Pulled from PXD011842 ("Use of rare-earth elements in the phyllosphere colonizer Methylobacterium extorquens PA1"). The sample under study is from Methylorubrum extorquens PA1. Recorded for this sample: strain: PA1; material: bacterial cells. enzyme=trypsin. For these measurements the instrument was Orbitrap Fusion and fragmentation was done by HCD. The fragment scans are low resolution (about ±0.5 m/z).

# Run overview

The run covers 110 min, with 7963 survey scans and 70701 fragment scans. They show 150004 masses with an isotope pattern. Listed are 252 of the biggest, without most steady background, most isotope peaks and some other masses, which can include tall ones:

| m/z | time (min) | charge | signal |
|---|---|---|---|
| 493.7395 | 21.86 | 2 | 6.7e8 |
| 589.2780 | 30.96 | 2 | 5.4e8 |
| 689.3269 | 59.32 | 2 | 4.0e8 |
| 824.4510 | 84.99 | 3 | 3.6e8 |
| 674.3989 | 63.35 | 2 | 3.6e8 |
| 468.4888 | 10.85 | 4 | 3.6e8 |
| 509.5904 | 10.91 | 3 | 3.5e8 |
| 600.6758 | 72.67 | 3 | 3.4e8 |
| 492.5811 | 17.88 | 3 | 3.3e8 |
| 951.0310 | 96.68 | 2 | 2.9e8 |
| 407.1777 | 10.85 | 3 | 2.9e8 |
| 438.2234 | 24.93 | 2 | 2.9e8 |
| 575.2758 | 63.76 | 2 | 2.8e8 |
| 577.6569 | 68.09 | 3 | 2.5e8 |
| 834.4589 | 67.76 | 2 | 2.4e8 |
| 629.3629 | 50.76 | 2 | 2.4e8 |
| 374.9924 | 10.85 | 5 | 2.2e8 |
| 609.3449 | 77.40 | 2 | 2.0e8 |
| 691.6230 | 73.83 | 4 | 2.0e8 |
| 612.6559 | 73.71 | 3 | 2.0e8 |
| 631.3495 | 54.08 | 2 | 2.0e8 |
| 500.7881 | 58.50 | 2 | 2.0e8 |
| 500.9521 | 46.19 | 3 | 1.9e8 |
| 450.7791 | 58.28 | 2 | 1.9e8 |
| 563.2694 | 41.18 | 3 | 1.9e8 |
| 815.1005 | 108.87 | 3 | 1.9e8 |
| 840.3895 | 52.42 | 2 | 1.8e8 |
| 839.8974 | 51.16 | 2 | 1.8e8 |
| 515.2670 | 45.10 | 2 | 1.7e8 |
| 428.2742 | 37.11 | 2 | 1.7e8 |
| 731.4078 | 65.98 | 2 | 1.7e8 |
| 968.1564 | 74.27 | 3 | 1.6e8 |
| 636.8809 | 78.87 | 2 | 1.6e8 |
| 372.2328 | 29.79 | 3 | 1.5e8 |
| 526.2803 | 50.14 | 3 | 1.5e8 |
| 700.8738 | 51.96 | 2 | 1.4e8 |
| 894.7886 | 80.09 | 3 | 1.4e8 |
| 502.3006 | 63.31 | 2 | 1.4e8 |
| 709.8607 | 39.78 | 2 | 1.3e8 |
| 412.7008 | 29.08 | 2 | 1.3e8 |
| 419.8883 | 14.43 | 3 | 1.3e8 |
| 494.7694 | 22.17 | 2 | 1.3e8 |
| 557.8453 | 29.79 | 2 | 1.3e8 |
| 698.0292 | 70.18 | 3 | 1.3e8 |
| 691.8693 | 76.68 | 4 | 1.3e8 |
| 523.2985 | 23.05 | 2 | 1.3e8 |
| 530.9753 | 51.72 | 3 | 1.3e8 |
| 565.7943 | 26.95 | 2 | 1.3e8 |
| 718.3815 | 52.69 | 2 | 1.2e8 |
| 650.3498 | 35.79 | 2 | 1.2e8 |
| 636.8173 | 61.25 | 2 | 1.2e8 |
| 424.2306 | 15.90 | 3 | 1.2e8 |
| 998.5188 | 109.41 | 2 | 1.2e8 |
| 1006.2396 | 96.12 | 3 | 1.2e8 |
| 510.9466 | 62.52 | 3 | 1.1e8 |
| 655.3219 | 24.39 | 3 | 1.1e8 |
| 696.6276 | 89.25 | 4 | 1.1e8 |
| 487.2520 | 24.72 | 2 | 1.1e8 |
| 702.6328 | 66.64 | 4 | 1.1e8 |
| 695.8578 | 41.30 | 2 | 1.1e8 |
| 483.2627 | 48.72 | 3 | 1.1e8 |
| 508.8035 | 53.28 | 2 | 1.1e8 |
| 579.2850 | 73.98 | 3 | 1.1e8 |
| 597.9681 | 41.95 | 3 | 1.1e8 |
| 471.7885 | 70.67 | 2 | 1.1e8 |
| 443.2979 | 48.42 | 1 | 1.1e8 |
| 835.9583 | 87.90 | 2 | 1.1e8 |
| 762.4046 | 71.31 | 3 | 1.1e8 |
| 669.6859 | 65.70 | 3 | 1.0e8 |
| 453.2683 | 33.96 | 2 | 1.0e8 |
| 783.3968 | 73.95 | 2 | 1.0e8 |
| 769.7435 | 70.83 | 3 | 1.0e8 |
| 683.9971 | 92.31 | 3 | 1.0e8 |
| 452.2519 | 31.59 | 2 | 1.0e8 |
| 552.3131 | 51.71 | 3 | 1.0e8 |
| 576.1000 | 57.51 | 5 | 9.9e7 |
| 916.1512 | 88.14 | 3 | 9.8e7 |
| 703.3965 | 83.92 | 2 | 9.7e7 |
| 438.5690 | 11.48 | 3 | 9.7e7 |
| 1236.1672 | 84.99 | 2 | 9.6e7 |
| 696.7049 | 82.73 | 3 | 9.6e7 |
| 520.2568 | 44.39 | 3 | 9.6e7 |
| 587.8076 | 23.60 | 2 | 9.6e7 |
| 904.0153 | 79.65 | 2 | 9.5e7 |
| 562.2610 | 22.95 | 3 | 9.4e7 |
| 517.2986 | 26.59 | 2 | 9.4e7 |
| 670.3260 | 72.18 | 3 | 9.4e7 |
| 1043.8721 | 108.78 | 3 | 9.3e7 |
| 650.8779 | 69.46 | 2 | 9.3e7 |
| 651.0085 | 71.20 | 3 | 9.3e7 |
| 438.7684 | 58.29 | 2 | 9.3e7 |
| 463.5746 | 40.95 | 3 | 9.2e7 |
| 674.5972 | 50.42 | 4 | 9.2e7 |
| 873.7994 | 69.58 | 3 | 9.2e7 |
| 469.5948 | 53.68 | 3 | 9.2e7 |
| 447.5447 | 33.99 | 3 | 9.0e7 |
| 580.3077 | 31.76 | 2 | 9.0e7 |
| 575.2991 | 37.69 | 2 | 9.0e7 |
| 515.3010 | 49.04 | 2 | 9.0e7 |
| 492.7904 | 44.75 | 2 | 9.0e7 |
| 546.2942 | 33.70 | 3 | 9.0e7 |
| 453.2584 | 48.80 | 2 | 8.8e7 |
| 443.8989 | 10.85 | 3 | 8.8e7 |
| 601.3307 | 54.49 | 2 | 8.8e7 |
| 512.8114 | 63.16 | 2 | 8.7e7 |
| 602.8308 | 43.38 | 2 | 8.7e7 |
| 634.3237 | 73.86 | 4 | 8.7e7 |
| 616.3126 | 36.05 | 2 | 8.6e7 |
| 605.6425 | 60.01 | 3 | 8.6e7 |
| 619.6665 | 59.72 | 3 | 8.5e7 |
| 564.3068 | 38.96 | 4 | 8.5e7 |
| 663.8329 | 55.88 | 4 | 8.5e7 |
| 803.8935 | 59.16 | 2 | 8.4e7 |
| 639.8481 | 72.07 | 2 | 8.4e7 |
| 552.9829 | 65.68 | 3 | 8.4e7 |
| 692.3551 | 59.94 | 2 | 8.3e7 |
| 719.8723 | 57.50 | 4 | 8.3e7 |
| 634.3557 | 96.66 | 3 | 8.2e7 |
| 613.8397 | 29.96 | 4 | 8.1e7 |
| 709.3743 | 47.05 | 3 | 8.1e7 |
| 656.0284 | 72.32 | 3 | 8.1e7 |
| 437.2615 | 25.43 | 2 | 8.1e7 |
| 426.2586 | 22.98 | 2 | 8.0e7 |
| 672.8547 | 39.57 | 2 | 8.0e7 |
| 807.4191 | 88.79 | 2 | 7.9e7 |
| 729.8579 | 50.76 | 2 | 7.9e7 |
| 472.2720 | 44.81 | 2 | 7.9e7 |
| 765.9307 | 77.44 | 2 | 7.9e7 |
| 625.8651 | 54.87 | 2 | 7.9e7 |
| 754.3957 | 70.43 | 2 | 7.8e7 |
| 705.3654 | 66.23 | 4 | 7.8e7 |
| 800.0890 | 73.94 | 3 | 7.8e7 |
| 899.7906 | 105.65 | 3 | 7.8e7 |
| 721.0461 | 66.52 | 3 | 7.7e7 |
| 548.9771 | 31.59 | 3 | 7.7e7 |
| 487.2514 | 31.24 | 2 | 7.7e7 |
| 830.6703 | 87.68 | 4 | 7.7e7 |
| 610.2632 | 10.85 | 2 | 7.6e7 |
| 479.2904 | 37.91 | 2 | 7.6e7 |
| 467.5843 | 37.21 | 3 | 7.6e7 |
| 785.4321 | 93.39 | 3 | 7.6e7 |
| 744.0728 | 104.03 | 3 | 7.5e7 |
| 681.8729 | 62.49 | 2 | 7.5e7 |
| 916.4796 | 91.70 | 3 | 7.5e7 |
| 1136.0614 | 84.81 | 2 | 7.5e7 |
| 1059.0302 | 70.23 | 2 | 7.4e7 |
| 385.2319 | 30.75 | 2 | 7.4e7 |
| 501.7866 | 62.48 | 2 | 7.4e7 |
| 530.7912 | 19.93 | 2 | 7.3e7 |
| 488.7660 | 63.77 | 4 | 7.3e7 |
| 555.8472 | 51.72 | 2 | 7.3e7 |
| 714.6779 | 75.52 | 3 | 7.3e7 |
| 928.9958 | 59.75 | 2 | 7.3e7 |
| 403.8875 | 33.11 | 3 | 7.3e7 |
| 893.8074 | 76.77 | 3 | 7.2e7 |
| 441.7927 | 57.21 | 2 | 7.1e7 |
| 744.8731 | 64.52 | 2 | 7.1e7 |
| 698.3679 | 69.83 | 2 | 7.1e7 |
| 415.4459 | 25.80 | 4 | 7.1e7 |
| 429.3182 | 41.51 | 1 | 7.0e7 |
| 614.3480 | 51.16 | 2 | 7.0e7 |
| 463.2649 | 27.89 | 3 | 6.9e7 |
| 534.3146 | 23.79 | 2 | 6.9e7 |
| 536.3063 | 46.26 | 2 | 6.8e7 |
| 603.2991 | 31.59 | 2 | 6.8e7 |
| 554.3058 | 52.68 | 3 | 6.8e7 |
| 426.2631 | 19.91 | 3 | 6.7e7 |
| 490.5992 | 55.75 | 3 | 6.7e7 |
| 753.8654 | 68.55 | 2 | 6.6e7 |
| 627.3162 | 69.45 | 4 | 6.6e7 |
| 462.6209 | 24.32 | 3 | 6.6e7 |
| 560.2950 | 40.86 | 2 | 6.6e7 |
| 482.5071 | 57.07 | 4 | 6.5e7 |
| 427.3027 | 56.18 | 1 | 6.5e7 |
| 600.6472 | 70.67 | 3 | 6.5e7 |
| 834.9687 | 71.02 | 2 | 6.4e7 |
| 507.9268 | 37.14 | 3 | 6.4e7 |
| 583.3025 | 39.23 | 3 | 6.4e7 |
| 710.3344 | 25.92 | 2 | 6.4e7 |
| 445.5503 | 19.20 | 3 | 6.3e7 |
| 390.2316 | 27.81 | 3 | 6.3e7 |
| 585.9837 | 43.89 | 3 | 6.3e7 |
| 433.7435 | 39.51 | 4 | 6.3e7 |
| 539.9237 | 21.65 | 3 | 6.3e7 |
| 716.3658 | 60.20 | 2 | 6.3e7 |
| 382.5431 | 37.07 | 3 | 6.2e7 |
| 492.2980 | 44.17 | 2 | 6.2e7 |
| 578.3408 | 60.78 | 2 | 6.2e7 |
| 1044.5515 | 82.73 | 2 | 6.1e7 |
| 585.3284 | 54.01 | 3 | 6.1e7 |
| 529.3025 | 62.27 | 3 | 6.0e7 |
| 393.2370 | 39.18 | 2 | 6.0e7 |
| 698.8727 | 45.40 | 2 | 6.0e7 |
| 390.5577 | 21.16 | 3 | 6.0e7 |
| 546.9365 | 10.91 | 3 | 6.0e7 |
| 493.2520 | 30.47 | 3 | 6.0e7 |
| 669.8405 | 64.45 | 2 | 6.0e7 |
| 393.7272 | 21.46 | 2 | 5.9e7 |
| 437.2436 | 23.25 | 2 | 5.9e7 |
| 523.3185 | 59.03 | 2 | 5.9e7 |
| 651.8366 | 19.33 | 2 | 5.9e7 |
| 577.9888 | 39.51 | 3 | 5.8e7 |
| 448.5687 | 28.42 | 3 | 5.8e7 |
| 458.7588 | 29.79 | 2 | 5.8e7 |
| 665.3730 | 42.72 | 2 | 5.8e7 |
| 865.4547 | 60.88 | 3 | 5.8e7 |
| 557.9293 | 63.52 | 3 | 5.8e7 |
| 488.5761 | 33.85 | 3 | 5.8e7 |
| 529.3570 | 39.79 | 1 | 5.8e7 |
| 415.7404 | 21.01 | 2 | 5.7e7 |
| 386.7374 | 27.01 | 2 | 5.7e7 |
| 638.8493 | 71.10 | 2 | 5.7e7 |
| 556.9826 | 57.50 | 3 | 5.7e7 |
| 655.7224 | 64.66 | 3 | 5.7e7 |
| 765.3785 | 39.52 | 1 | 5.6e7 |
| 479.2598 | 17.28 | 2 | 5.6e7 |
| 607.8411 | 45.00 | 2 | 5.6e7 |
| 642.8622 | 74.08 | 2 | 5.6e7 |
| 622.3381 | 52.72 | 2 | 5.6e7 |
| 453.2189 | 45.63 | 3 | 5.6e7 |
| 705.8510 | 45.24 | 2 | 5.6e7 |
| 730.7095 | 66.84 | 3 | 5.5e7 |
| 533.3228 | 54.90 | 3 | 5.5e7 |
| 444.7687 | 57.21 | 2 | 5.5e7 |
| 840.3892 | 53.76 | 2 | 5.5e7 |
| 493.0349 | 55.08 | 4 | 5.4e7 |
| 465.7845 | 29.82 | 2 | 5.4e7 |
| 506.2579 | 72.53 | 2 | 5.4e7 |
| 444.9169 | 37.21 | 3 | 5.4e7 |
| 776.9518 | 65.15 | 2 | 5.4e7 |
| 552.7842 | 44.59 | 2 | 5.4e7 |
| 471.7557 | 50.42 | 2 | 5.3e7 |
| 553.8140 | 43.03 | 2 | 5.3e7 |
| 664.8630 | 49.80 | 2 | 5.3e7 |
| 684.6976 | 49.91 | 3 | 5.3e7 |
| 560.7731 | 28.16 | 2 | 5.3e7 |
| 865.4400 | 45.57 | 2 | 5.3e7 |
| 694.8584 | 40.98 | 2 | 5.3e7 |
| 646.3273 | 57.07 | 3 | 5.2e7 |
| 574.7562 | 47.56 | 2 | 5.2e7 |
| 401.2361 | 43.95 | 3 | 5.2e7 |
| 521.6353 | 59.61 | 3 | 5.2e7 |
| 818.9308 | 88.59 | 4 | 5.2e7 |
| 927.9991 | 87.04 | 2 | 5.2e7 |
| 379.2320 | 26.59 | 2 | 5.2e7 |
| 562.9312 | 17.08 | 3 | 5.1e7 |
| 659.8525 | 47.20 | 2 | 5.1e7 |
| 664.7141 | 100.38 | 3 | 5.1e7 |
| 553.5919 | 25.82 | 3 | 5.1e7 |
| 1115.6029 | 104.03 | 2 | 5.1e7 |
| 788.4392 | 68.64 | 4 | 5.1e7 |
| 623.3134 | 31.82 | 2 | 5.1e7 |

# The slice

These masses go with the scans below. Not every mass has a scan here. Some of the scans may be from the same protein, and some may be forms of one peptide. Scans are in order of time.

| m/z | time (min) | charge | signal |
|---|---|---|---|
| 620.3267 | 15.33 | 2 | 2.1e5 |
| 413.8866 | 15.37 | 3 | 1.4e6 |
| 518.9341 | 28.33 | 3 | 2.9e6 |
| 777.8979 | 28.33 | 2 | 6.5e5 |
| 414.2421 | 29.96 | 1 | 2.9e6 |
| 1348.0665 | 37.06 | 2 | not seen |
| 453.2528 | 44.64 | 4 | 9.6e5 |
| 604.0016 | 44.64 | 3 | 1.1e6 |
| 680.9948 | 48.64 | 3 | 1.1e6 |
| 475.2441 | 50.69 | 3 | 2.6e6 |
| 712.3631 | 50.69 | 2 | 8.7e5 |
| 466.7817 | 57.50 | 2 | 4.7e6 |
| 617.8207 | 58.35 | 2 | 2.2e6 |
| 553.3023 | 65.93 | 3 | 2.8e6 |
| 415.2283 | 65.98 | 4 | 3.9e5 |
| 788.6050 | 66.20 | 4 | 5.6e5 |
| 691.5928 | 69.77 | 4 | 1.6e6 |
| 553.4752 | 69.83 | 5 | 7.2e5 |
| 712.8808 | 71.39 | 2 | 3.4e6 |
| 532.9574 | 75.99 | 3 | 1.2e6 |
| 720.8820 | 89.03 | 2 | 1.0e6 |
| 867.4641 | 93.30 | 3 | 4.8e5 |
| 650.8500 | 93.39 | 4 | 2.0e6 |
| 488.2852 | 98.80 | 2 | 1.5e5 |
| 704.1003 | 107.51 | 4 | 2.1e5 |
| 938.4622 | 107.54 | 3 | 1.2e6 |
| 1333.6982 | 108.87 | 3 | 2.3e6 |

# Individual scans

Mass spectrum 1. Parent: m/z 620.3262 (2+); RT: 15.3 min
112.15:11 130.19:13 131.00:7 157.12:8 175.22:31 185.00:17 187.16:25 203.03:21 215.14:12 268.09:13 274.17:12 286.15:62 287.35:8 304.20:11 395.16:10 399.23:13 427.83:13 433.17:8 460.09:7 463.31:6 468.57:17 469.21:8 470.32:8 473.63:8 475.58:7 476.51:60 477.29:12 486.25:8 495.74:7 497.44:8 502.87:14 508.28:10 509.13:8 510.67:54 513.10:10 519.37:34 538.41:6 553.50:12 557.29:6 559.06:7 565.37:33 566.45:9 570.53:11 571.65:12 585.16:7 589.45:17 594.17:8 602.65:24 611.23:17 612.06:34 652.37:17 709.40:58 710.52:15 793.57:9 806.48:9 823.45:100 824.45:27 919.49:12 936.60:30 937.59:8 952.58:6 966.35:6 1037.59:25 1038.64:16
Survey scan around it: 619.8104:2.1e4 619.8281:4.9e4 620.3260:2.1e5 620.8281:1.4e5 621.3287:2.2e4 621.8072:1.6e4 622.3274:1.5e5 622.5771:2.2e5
Fragment matches:
- y2 +VR, 274.17
- y4 +PH, 508.28
- y5 +G, 565.37
- y6 +S, 652.37
- y7 +G, 709.40
- y8 +N, 823.45
- y9 +L, 936.60
- y10 +T, 1037.59
- y10^2, 519.37
- b2 +TT, 203.03
- b3 +T, 304.20
- b10, 966.35
- y1-18, 157.12
- y9-17, 919.49
- b3-18, 286.15
- b4-18, 399.23
- y1 or a2, 175.22
- precursor-18^2, 611.23
- y5+i, 566.45
- y7+i, 710.52
- y8+i, 824.45
- y9+i, 937.59
- y10+i, 1038.64
Peptide call: TTTLNGSGPHVR (confidence 0.99)
From: Ornithine carbamoyltransferase (argF, A0AAX3WCY3, Methylorubrum extorquens)

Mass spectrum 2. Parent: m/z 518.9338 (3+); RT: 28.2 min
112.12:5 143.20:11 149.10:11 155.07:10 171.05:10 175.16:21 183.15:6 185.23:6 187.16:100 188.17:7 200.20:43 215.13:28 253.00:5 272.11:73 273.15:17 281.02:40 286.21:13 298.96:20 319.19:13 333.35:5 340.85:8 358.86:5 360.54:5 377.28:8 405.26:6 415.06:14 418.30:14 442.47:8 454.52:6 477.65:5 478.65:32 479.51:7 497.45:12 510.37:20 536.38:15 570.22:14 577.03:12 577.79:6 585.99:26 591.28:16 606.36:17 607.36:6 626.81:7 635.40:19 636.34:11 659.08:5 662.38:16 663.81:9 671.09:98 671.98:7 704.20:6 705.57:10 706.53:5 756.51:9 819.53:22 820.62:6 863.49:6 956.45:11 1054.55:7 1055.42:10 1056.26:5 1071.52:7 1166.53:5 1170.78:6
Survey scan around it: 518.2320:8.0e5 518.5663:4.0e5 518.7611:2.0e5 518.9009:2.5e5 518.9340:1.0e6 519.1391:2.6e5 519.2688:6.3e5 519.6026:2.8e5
Fragment matches:
- y1 +R, 175.16
- y3 +SD, 377.28
- y5 +QT, 606.36
- y7 +NV, 819.53
- y8 +H, 956.45
- y8^2, 478.65
- y9 +D, 1071.52
- y9^2, 536.38
- y10^2 +V, 585.99
- y11^2 +V, 635.40
- y12^2 +A, 671.09
- b2 +TL, 215.13
- b3 +A, 286.21
- y9-17, 1054.55
- y10-18^2, 577.03
- a2, 187.16
- y5+i, 607.36
- y7+i, 820.62
Peptide call: TLAVVDHNVQTSDR (confidence 0.99)
From: 3-isopropylmalate dehydratase large subunit (leuC, B7KRK4, Methylorubrum extorquens)

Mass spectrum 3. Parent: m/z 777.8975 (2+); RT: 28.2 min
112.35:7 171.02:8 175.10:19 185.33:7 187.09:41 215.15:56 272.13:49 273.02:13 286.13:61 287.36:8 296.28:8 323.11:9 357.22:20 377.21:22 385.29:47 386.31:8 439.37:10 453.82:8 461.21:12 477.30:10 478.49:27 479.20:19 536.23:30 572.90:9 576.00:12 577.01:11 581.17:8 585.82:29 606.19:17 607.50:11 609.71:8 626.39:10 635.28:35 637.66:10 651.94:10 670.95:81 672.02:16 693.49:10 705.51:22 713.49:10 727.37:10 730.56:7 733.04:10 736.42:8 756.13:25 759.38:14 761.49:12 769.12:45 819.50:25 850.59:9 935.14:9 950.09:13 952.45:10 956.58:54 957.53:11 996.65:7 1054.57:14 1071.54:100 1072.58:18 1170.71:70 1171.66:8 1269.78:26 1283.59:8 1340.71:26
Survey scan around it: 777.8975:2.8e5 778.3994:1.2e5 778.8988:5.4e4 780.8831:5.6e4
The same neutral mass as scan 2, at another charge and at about the same time. Recurring here: scan 2's y5, y7, y8, y9, y9^2, y10^2, y11^2 and y12^2.
Fragment matches:
- y1 +R, 175.10
- y3 +SD, 377.21
- y5 +QT, 606.19
- y6 +V, 705.51
- y7 +N, 819.50
- y8 +H, 956.58
- y9 +D, 1071.54
- y9^2, 536.23
- y10 +V, 1170.71
- y10^2, 585.82
- y11 +V, 1269.78
- y11^2, 635.28
- y12 +A, 1340.71
- y12^2, 670.95
- y13^2 +L, 727.37
- b2 +TL, 215.15
- b3 +A, 286.13
- b4 +V, 385.29
- b7 +VDH, 736.42
- b8 +N, 850.59
- y4-17, 461.21
- y9-17, 1054.57
- a2, 187.09
- a4, 357.22
- precursor-18^2, 769.12
- b4+i, 386.31
- y8+i, 957.53
- y9+i, 1072.58
- y10+i, 1171.66
Peptide call: TLAVVDHNVQTSDR (confidence 0.99)
From: 3-isopropylmalate dehydratase large subunit (leuC, B7KRK4, Methylorubrum extorquens)

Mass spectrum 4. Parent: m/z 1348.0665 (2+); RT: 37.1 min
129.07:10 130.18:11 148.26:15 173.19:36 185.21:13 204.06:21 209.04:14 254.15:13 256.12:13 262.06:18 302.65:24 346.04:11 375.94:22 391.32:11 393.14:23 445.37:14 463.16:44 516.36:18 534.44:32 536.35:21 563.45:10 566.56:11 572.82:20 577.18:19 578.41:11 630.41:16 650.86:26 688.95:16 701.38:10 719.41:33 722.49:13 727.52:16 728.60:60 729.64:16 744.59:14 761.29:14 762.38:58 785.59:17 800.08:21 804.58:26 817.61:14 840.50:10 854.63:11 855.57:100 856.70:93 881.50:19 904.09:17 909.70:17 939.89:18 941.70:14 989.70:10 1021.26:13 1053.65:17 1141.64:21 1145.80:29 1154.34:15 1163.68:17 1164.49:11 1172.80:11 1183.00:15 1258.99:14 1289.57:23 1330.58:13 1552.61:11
Fragment matches: none made
Peptide call: not identified

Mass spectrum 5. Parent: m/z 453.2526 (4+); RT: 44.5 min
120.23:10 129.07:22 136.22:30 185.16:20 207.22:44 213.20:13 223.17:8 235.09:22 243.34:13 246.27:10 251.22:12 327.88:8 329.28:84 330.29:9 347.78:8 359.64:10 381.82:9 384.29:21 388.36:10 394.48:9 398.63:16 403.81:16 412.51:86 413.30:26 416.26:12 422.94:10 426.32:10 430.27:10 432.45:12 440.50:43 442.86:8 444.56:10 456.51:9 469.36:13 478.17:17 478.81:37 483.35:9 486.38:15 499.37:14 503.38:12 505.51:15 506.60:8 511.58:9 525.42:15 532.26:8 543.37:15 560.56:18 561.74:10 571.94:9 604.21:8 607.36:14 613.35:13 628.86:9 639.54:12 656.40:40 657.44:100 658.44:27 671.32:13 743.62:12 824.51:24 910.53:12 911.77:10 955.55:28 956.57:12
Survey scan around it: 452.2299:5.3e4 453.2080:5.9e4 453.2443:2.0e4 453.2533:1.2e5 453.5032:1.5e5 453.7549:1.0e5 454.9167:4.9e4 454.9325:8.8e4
Fragment matches:
- y2 +VK, 246.27
- y4 +GL, 416.26
- y5 +S, 503.38
- y6 +G, 560.56
- y7 +P, 657.44
- y7^2, 329.28
- b8, 824.51
- b9 +M, 955.55
- y5-17, 486.38
- y6-17, 543.37
- y7+i, 658.44
- b9+i, 956.57
Peptide call: KVHDSVSAMVVPGSGLVK (confidence 0.99)
From: 3-isopropylmalate dehydratase large subunit (leuC, B7KRK4, Methylorubrum extorquens)

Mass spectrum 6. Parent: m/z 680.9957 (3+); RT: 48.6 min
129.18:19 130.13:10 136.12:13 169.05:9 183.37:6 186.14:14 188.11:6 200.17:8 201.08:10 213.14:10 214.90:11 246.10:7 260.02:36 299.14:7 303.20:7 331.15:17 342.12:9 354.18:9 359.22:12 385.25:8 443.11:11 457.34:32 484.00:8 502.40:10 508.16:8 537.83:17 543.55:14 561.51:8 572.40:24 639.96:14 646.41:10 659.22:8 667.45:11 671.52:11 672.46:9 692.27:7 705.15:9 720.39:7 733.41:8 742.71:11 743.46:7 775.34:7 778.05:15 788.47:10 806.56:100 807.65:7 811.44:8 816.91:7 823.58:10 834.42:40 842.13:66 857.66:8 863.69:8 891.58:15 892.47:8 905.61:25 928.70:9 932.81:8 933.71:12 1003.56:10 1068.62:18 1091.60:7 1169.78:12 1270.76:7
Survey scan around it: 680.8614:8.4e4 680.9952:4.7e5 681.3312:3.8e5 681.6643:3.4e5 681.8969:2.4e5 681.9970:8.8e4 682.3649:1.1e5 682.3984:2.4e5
Fragment matches:
- y4, 457.34
- y5 +N(deam), 572.40
- y6 +V, 671.52
- y7 +Y, 834.42
- y8 +A, 905.61
- y9 +Y, 1068.62
- y10 +T, 1169.78
- y11 +T, 1270.76
- y14^2 +PDE, 806.56
- y15^2 +A, 842.13
- y16^2 +V, 891.58
- b2 +AG, 129.18
- b3 +M, 260.02
- b4 +V, 359.22
- imm. Y, 136.12
Peptide call: AGMVAPDETTYAYVN(deam)GRPK (confidence 0.98)
From: 3-isopropylmalate dehydratase large subunit (leuC, B7KRK4, Methylorubrum extorquens)

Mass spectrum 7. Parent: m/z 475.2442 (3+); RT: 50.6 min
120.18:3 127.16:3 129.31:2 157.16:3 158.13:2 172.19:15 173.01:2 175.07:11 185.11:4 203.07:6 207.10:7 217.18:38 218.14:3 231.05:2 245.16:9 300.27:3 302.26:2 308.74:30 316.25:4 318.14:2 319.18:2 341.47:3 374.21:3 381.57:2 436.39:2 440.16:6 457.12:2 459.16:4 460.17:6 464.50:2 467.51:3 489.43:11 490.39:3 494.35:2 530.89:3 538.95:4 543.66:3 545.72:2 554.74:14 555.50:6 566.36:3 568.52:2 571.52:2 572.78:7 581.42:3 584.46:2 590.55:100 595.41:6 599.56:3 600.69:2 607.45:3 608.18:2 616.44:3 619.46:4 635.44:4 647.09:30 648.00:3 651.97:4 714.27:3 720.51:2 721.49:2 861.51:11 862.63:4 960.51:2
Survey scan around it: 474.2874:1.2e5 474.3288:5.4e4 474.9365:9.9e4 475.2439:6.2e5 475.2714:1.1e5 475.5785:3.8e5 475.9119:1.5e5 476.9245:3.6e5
Fragment matches:
- y1 +R, 175.07
- y4 +PST, 460.17
- y5^2 +R, 308.74
- y8^2 +VFD, 489.43
- y9^2 +M, 554.74
- y10^2 +A, 590.55
- y11^2 +L, 647.09
- b2 +ML, 245.16
- b3 +A, 316.25
- y7-17, 861.51
- a2, 217.18
- imm. F, 120.18
- y7-17+i, 862.63
Peptide call: MLAMVFDRPSTR (confidence 0.99)
From: Ornithine carbamoyltransferase (argF, A0AAX3WCY3, Methylorubrum extorquens)

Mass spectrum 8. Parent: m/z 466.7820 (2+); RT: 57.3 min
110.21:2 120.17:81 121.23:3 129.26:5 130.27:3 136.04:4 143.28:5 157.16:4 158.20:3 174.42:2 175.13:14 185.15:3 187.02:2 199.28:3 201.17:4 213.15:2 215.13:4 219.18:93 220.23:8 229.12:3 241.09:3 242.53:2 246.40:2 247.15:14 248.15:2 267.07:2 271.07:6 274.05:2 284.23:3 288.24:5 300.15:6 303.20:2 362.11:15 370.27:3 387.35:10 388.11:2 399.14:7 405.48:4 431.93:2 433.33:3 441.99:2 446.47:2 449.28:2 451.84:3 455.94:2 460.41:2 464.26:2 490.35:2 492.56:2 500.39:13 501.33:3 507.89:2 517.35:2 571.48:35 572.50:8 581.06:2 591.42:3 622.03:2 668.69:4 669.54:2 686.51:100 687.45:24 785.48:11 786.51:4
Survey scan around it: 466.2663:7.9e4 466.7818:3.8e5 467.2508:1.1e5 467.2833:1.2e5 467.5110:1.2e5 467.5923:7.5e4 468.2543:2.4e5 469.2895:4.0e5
Fragment matches:
- y1 +R, 175.13
- y2 +I, 288.24
- y3 +V, 387.35
- y4 +I, 500.39
- y5 +A, 571.48
- y6 +D, 686.51
- y7 +V, 785.48
- b2 +FV, 247.15
- b3 +D, 362.11
- b4 +A, 433.33
- y1-18, 157.16
- y3-17, 370.27
- b2-18, 229.12
- a2, 219.18
- y4+i, 501.33
- y5+i, 572.50
- y6+i, 687.45
- y7+i, 786.51
Peptide call: FVDAIVIR (confidence 0.99)
From: Ornithine carbamoyltransferase (argF, A0AAX3WCY3, Methylorubrum extorquens)

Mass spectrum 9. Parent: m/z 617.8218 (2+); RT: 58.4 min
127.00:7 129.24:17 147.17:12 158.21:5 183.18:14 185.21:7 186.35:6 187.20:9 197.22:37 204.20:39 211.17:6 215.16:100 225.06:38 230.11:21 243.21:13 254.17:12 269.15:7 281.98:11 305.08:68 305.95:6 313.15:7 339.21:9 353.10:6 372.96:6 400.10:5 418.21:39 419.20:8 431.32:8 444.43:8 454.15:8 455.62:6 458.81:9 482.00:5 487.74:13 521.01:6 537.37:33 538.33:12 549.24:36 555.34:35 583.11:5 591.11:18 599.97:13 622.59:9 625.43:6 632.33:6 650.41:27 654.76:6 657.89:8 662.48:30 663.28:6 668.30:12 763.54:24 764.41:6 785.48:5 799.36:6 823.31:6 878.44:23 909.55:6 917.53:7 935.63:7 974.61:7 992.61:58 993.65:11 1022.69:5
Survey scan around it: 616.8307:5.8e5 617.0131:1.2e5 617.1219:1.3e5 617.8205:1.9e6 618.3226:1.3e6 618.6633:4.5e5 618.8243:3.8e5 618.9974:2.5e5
Fragment matches:
- y1 +K, 147.17
- y2 +G, 204.20
- y3 +T, 305.08
- y4 +L, 418.21
- y5 +M, 549.24
- y6 +L, 662.48
- y7 +T, 763.54
- y8 +D, 878.44
- y9 +G, 935.63
- y10 +G, 992.61
- b2 +EL, 243.21
- y1-18, 129.24
- y2-17, 187.20
- y9-18, 917.53
- y10-18, 974.61
- b4-18, 339.21
- b5-18, 454.15
- b6-18, 555.34
- b7-18, 668.30
- b8-18, 799.36
- a2, 215.16
- y4+i, 419.20
- y7+i, 764.41
- y10+i, 993.65
Peptide call: ELGGDTLMLTGK (confidence 0.99)
From: Ornithine carbamoyltransferase (argF, A0AAX3WCY3, Methylorubrum extorquens)

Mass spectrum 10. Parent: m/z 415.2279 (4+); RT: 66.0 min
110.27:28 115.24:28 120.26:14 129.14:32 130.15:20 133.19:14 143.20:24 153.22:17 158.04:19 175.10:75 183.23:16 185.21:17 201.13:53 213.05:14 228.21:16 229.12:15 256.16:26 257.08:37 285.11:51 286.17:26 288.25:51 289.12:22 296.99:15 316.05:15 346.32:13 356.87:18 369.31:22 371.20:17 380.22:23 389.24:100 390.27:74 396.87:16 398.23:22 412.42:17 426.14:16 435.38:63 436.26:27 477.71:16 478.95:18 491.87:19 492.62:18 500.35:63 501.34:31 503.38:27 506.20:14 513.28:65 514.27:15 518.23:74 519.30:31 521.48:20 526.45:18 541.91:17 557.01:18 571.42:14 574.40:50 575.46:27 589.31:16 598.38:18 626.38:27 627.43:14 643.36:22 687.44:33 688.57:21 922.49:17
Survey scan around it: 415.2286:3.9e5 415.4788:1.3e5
Fragment matches:
- y1 +R, 175.10
- y2 +L, 288.25
- y3 +T, 389.24
- y4 +E, 518.23
- y5 +A, 589.31
- y12^2, 687.44
- b2 +HF, 285.11
- b2^2, 143.20
- b3 +L, 398.23
- b4 +D, 513.28
- b7^2 +LKD, 435.38
- b8^2 +L, 491.87
- y1-17, 158.04
- y3-18, 371.20
- b3-18, 380.22
- b9-18^2, 526.45
- a2, 257.08
- b5 or b11-18^2, 626.38
- b4+i, 514.27
- y4+i, 519.30
Peptide call: HFLDLKDLSAETLR (confidence 0.99)
From: Ornithine carbamoyltransferase (argF, A0AAX3WCY3, Methylorubrum extorquens)

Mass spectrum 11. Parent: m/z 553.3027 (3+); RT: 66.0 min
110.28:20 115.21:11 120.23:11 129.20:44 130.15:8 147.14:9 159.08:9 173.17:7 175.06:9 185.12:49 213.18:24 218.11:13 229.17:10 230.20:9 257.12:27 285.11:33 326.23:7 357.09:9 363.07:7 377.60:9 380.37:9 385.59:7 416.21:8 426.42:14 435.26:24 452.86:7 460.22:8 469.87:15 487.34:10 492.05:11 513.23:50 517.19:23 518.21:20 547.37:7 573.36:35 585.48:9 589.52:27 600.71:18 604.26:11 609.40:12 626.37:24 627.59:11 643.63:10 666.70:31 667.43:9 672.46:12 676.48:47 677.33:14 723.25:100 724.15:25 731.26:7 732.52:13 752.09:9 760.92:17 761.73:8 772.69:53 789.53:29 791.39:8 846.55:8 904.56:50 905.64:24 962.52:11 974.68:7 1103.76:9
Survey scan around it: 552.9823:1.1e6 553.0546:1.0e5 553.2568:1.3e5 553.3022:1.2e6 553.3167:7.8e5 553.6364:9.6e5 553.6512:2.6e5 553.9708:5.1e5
Same neutral mass as scan 10, at another charge and at about the same time. The peaks in common include that scan's b2, b4, b7^2, b8^2, y1 and y5.
Fragment matches:
- y1 +R, 175.06
- y5, 589.52
- y6 +S, 676.48
- y7 +L, 789.53
- y8 +D, 904.56
- y8^2, 452.86
- y9^2 +K, 517.19
- y10^2 +L, 573.36
- y13^2 +FLD, 760.92
- b2 +HF, 285.11
- b4 +LD, 513.23
- b5 +L, 626.37
- b7^2 +KD, 435.26
- b8^2 +L, 492.05
- b7-18^2, 426.42
- a2 or b4^2, 257.12
- precursor-18^3, 547.37
- imm. F, 120.23
- y6+i, 677.33
- y8+i, 905.64
Peptide call: HFLDLKDLSAETLR (confidence 0.99)
From: Ornithine carbamoyltransferase (argF, A0AAX3WCY3, Methylorubrum extorquens)

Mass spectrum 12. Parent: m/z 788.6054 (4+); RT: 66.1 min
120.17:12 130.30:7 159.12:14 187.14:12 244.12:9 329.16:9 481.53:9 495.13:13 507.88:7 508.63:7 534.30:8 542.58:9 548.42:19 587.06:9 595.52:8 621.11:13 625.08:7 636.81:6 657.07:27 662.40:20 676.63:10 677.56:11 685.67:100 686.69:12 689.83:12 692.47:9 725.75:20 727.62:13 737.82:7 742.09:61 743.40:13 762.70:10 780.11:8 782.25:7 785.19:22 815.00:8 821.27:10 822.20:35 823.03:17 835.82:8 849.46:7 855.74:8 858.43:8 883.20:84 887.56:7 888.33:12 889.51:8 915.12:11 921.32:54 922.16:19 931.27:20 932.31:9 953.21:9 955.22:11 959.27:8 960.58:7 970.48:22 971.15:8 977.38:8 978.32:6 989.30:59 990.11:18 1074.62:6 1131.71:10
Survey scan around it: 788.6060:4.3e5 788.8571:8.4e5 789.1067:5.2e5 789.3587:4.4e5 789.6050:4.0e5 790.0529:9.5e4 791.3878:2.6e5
Fragment matches:
- y6, 727.62
- y7 +K, 855.74
- y9^2 +PD, 534.30
- y11^2 +MN, 657.07
- y12^2 +G, 685.67
- y13^2 +L, 742.09
- y13^3, 495.13
- y14^2 +C(cam), 822.20
- y14^3, 548.42
- y15^2 +M, 887.56
- y16^3 +S, 621.11
- y23^3, 921.32
- y25^3 +GF, 989.30
- b2 +DA, 187.14
- b3 +G, 244.12
- b6 +FDW, 692.47
- b8 +RE, 977.38
- b9 +P, 1074.62
- b10 +G, 1131.71
- b12^2 +C(cam)S, 689.83
- b8-17, 960.58
- y22^3 or b15-18^2, 883.20
- y16^2 or b24^3, 931.27
- y8 or y24^3, 970.48
- imm. F, 120.17
- imm. W, 159.12
Peptide call: DAGFDWREPGC(cam)SMC(cam)LGMNPDKLRPGER (confidence 0.99)
From: 3-isopropylmalate dehydratase large subunit (leuC, B7KRK4, Methylorubrum extorquens)

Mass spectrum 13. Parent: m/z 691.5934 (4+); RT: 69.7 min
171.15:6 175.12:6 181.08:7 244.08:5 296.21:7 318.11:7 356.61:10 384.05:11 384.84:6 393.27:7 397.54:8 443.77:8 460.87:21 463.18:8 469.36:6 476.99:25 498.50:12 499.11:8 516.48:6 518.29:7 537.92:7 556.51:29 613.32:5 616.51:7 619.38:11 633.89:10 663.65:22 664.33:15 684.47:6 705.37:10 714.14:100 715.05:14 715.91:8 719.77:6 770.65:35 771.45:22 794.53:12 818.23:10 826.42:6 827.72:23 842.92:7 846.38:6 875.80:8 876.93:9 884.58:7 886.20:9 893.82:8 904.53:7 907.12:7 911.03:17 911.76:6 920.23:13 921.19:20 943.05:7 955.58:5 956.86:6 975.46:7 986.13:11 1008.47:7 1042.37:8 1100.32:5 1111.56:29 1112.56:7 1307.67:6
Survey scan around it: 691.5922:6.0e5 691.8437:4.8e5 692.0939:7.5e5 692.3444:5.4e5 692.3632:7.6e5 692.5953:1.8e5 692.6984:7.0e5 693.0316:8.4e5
Fragment matches:
- y1 +R, 175.12
- y8^2, 460.87
- y11^2 +FEE, 663.65
- y12^2 +T, 714.14
- y13^2 +L, 770.65
- y15^2 +DL, 884.58
- y16^2 +A, 920.23
- y18^2 +IM, 1042.37
- b3 +ASH, 296.21
- b4 +P, 393.27
- b7 +C(cam)QI, 794.53
- b9^2 +MA, 499.11
- b10 +D, 1111.56
- b10^2, 556.51
- y11-18, 1307.67
- y15-18^2, 875.80
- y16-18^2, 911.03
- b6-17, 664.33
- b10+i, 1112.56
Peptide call: ASHPC(cam)QIMADLLTFEEHRGPIQGR (confidence 0.99)
From: Ornithine carbamoyltransferase (argF, A0AAX3WCY3, Methylorubrum extorquens)

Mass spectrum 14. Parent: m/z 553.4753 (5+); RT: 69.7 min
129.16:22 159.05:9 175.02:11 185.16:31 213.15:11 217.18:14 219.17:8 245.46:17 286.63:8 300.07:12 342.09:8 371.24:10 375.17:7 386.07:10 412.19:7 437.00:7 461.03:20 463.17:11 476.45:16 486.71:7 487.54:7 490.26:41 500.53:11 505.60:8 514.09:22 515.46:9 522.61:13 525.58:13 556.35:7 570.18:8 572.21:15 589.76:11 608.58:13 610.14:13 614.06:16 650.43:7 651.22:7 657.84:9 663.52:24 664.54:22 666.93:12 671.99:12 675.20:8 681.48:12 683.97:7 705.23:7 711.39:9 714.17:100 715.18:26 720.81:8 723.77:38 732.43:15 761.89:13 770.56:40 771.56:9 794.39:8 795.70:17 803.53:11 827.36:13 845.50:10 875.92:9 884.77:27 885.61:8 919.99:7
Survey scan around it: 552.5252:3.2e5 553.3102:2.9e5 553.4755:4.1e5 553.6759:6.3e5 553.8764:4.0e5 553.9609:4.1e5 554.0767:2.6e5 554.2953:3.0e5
The same neutral mass as scan 13, at another charge and at about the same time. Recurring here: that scan's b7, b10^2, y1, y11^2, y12^2, y13^2, y15^2 and y16^2.
Fragment matches:
- y1 +R, 175.02
- y5, 570.18
- y11^2, 663.52
- y12^2 +T, 714.17
- y12^3, 476.45
- y13^2 +L, 770.56
- y13^3, 514.09
- y14^2 +L, 827.36
- y15^2 +D, 884.77
- y16^2 +A, 919.99
- b2 +AS, 159.05
- b6, 681.48
- b7 +I, 794.39
- b8^2 +M, 463.17
- b10^2 +AD, 556.35
- y3-18, 342.09
- b4-18, 375.17
Peptide call: ASHPC(cam)QIMADLLTFEEHRGPIQGR (confidence 0.99)
From: Ornithine carbamoyltransferase (argF, A0AAX3WCY3, Methylorubrum extorquens)

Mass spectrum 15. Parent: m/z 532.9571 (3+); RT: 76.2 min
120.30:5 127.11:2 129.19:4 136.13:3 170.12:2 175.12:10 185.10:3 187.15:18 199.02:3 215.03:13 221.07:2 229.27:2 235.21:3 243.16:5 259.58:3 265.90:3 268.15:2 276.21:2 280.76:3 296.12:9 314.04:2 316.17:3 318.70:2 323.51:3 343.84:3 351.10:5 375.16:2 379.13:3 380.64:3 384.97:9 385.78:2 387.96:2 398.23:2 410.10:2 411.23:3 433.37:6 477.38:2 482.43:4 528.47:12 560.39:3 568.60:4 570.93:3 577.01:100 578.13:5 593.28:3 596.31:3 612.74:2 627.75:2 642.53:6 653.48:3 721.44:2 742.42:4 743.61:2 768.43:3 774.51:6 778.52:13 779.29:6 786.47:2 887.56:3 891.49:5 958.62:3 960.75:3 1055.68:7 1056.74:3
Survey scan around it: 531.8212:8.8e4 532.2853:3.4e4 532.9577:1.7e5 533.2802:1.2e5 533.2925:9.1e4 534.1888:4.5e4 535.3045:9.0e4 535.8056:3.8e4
Fragment matches:
- y1 +R, 175.12
- y4 +WAK, 560.39
- y6 +VD, 774.51
- y7 +L, 887.56
- y8 +A, 958.62
- y9 +P, 1055.68
- y9^2, 528.47
- y10^2 +P, 577.01
- y10^3, 384.97
- y11^2 +M, 642.53
- b2 +EL, 243.16
- b3-18, 296.12
- y9+i, 1056.74
Peptide call: ELAMPPALVDWAKR (confidence 0.99)
From: Ornithine carbamoyltransferase (argF, A0AAX3WCY3, Methylorubrum extorquens)

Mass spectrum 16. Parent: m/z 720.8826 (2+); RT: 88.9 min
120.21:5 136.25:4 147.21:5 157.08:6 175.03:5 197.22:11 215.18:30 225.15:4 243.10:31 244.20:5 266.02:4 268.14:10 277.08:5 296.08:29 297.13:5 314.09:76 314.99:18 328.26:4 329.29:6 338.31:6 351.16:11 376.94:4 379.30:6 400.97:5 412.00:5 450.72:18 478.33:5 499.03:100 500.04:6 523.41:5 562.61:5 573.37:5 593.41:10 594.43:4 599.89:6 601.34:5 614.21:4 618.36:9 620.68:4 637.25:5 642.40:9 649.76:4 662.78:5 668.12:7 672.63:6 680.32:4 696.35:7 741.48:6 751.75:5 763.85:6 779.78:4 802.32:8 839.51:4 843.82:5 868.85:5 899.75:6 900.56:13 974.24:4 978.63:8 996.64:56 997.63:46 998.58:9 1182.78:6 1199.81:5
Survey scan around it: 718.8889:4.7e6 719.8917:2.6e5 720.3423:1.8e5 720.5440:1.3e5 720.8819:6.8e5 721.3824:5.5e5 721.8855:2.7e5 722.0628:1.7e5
Against scan 15, the neutral mass is about 156.10 Da lighter. Recurring here: that scan's b2. Moved by the same mass, divided by the ion's charge: that scan's y6 to 618.36 (y5 here), y8 to 802.32 (y7 here), y9^2 to 450.72 (y8^2 here), y10^2 to 499.03 (y9^2 here).
Fragment matches:
- y1 +K, 147.21
- y5, 618.36
- y7 +AL, 802.32
- y8^2 +P, 450.72
- y9 +P, 996.64
- y9^2, 499.03
- y11^2 +AM, 599.89
- b2 +EL, 243.10
- b3 +A, 314.09
- y5-17, 601.34
- y9-18, 978.63
- b2-18, 225.15
- b3-18, 296.08
- a2, 215.18
Peptide call: ELAMPPALVDWAK (confidence 0.99)
From: Ornithine carbamoyltransferase (argF, A0AAX3WCY3, Methylorubrum extorquens)

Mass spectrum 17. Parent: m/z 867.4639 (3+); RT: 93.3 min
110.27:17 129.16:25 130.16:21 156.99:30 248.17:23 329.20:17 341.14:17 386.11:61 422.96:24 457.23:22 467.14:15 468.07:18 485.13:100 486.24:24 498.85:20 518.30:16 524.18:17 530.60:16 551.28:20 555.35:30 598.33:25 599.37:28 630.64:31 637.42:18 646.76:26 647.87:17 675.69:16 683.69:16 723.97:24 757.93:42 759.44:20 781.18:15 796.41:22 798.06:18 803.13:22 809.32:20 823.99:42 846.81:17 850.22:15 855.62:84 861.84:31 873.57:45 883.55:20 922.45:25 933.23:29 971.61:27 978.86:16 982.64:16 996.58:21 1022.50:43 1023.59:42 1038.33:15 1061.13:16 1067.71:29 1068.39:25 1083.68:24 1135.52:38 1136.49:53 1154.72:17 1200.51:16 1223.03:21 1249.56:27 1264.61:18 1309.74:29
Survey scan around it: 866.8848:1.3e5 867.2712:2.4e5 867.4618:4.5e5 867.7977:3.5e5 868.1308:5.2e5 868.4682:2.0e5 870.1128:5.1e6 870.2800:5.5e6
Fragment matches:
- y2 +TK, 248.17
- y8, 855.62
- y10 +EV, 1083.68
- y11 +A, 1154.72
- y15^2, 803.13
- y17^2 +ME, 933.23
- y18^2 +V, 982.64
- y20^2 +GL, 1067.71
- y21^2 +H, 1136.49
- y21^3, 757.93
- y22^3 +D, 796.41
- b4, 467.14
- b5 +G, 524.18
- b6 +L, 637.42
- b9 +VME, 996.58
- b9^2, 498.85
- b10^2 +L, 555.35
- b12 +AE, 1309.74
- b14^2 +HA, 759.44
- b15^2 +E, 823.99
- b16^2 +V, 873.57
- b17^2 +P, 922.45
- b18^2 +V, 971.61
- y1-18, 129.16
- b13^2 or b20^3, 723.97
- precursor-18^3, 861.84
- imm. H, 110.27
Peptide call: TLDHGLVMELAEHAEVPVINALTK (confidence 0.99)
From: Ornithine carbamoyltransferase (argF, A0AAX3WCY3, Methylorubrum extorquens)

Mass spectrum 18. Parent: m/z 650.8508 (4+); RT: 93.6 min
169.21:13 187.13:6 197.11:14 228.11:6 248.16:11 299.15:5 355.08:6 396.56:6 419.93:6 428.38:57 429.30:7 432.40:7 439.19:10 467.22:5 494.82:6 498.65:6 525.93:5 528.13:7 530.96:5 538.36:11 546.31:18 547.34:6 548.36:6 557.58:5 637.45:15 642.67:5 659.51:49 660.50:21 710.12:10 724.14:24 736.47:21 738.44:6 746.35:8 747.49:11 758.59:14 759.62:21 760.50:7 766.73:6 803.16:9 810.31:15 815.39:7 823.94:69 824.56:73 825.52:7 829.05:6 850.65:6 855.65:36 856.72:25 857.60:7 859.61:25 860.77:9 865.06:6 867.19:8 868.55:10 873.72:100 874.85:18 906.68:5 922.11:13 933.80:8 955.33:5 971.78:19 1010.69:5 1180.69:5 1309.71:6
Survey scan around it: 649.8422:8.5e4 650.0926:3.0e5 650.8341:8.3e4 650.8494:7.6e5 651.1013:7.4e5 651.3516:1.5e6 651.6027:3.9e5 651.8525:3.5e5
The same neutral mass as scan 17, in a different charge state and at about the same time. Recurring here: scan 17's b14^2, b15^2, b16^2, b17^2, b18^2, y2, y8 and y15^2.
Fragment matches:
- y2 +TK, 248.16
- y4 +AL, 432.40
- y5 +N, 546.31
- y6 +I, 659.51
- y7 +V, 758.59
- y8 +P, 855.65
- y8^2, 428.38
- y15^2, 803.16
- b4, 467.22
- b6 +GL, 637.45
- b7 +V, 736.47
- b11, 1180.69
- b12 +E, 1309.71
- b14^2 +HA, 759.62
- b15^2 +E, 823.94
- b16^2 +V, 873.72
- b17^2 +P, 922.11
- b18^2 +V, 971.78
- b21^3 +INA, 747.49
- b13^2 or b20^3, 724.14
- y5+i, 547.34
- y6+i, 660.50
- y8+i, 856.72
Peptide call: TLDHGLVMELAEHAEVPVINALTK (confidence 0.99)
From: Ornithine carbamoyltransferase (argF, A0AAX3WCY3, Methylorubrum extorquens)

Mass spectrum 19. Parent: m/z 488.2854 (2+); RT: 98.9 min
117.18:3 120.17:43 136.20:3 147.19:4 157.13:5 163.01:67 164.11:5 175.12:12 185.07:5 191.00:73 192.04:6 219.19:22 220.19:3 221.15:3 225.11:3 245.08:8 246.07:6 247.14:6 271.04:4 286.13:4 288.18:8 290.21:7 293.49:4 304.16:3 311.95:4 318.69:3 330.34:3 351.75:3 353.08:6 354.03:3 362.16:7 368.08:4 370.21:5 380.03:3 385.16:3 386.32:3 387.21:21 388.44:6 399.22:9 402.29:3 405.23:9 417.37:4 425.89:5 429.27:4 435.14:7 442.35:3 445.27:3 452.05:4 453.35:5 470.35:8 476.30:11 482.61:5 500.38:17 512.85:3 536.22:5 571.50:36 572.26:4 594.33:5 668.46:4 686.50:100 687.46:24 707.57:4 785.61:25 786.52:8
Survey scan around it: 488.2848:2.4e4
Against scan 8, this peptide measures about 43.01 Da heavier. Recurring here: that scan's y1, y2, y4, y5, y6 and y7. Shifted by that mass: that scan's b2 to 290.21, b3 to 405.23, b4 to 476.30.
Fragment matches:
- y1 +R, 175.12
- y2 +I, 288.18
- y4 +IV, 500.38
- y5 +A, 571.50
- y6 +D, 686.50
- y7 +V, 785.61
- b1 +(carb)-F, 191.00
- b2 +V, 290.21
- b3 +D, 405.23
- b4 +A, 476.30
- y1-18, 157.13
- y6-18, 668.46
- b3-18, 387.21
- a1, 163.01
- imm. F, 120.17
- y6+i, 687.46
- y7+i, 786.52
Peptide call: (carb)-FVDAIVIR (confidence 0.90)
From: Ornithine carbamoyltransferase (argF, A0AAX3WCY3, Methylorubrum extorquens)

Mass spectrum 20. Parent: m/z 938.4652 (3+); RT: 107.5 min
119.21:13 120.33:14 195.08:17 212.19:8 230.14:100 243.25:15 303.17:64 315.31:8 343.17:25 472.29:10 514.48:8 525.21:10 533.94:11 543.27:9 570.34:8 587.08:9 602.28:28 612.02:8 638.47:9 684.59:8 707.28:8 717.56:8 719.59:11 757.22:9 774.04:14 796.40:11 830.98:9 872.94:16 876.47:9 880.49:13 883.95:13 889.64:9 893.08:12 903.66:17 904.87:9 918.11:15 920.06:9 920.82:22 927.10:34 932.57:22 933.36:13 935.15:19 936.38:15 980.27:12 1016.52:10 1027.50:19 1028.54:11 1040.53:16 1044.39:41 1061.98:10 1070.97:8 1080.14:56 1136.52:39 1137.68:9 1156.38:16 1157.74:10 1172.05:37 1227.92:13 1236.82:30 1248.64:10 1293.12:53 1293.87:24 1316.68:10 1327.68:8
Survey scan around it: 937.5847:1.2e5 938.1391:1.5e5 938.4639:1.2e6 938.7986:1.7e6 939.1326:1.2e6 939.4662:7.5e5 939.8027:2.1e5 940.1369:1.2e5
Fragment matches:
- y2 +QR, 303.17
- y5 +ALD, 602.28
- y7 +YD, 880.49
- y8 +F, 1027.50
- y8^2, 514.48
- y9 +E, 1156.38
- y14^2, 872.94
- y17^2 +ENV, 1044.39
- y19^2 +LA, 1136.52
- y20^2 +A, 1172.05
- y22^2 +LE, 1293.12
- b2 +TQ, 230.14
- b3 +L, 343.17
- b4 +E, 472.29
- b5 +A, 543.27
- b2-18, 212.19
- b5-18, 525.21
- precursor-18^3, 932.57
- y8+i, 1028.54
Peptide call: TQLEALAENVRDFGIEFYDALDQR (confidence 0.99)
From: 3-isopropylmalate dehydratase large subunit (leuC, B7KRK4, Methylorubrum extorquens)

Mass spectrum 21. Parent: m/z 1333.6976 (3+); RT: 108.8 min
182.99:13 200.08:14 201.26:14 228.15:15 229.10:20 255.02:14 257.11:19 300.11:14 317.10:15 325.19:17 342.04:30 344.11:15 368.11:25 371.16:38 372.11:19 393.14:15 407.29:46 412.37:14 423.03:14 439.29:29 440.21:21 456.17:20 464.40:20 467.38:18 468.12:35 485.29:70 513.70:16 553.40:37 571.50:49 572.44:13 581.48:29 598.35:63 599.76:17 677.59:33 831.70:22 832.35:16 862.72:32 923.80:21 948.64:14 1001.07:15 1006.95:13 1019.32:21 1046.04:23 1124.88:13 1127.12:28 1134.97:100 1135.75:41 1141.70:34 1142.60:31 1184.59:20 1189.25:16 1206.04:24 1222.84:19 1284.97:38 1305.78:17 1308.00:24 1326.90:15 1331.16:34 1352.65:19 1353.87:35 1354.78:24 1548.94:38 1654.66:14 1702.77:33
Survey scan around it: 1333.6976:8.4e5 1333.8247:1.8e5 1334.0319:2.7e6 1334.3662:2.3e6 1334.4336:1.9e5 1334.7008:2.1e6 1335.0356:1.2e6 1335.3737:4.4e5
Fragment matches:
- y10, 1141.70
- y10^2, 571.50
- y12 +PD, 1353.87
- y12^2, 677.59
- y16^2, 862.72
- y32^3, 1134.97
- b2 +LD, 229.10
- b3 +A, 300.11
- b4 +A, 371.16
- b5 +N, 485.29
- b6 +L, 598.35
- b5-18, 467.38
- b6-17, 581.48
- y12+i, 1354.78
Peptide call: LDAANLPPLVSWGTSPEDIVSILGTVPDPAQIADENKR (confidence 0.60)
From: 3-isopropylmalate dehydratase large subunit (leuC, B7KRK4, Methylorubrum extorquens), if the peptide is right

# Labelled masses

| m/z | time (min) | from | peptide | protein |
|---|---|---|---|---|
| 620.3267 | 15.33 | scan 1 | TTTLNGSGPHVR | argF |
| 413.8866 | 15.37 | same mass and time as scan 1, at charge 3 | TTTLNGSGPHVR | argF |
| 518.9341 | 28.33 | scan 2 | TLAVVDHNVQTSDR | leuC |
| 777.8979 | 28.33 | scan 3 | TLAVVDHNVQTSDR | leuC |
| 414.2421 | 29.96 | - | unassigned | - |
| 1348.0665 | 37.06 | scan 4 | unassigned | - |
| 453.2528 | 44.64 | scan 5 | KVHDSVSAMVVPGSGLVK | leuC |
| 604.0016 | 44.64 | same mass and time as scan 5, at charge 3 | KVHDSVSAMVVPGSGLVK | leuC |
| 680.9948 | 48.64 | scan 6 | AGMVAPDETTYAYVN(deam)GRPK | leuC |
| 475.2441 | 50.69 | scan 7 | MLAMVFDRPSTR | argF |
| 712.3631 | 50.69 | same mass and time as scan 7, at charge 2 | MLAMVFDRPSTR | argF |
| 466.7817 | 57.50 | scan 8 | FVDAIVIR | argF |
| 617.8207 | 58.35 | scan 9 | ELGGDTLMLTGK | argF |
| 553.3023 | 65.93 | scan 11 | HFLDLKDLSAETLR | argF |
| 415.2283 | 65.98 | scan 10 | HFLDLKDLSAETLR | argF |
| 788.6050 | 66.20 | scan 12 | DAGFDWREPGC(cam)SMC(cam)LGMNPDKLRPGER | leuC |
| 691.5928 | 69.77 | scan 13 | ASHPC(cam)QIMADLLTFEEHRGPIQGR | argF |
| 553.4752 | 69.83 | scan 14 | ASHPC(cam)QIMADLLTFEEHRGPIQGR | argF |
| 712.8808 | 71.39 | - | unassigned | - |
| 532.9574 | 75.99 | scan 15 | ELAMPPALVDWAKR | argF |
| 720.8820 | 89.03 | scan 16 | ELAMPPALVDWAK | argF |
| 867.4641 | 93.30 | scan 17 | TLDHGLVMELAEHAEVPVINALTK | argF |
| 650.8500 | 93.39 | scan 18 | TLDHGLVMELAEHAEVPVINALTK | argF |
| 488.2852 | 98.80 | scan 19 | (carb)-FVDAIVIR | argF |
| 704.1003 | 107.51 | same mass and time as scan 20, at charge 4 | TQLEALAENVRDFGIEFYDALDQR | leuC |
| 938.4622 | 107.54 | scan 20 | TQLEALAENVRDFGIEFYDALDQR | leuC |
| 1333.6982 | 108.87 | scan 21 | LDAANLPPLVSWGTSPEDIVSILGTVPDPAQIADENKR (uncertain) | leuC, if the peptide is right |

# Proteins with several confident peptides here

- Scans 1, 7, 8, 9, 10, 11, 13, 14, 15, 16, 17, 18 and 19: 9 peptides of Ornithine carbamoyltransferase (argF, A0AAX3WCY3, Methylorubrum extorquens). These scans cover residues 2-27, 55-66, 77-88, 108-163 and 196-209 of its 316 residues.
- Scans 2, 3, 5, 6, 12 and 20: 5 peptides of 3-isopropylmalate dehydratase large subunit (leuC, B7KRK4, Methylorubrum extorquens). These scans cover residues 59-72, 83-106, 232-250, 368-385 and 399-425 of its 469 residues. Scan 21 may belong here too.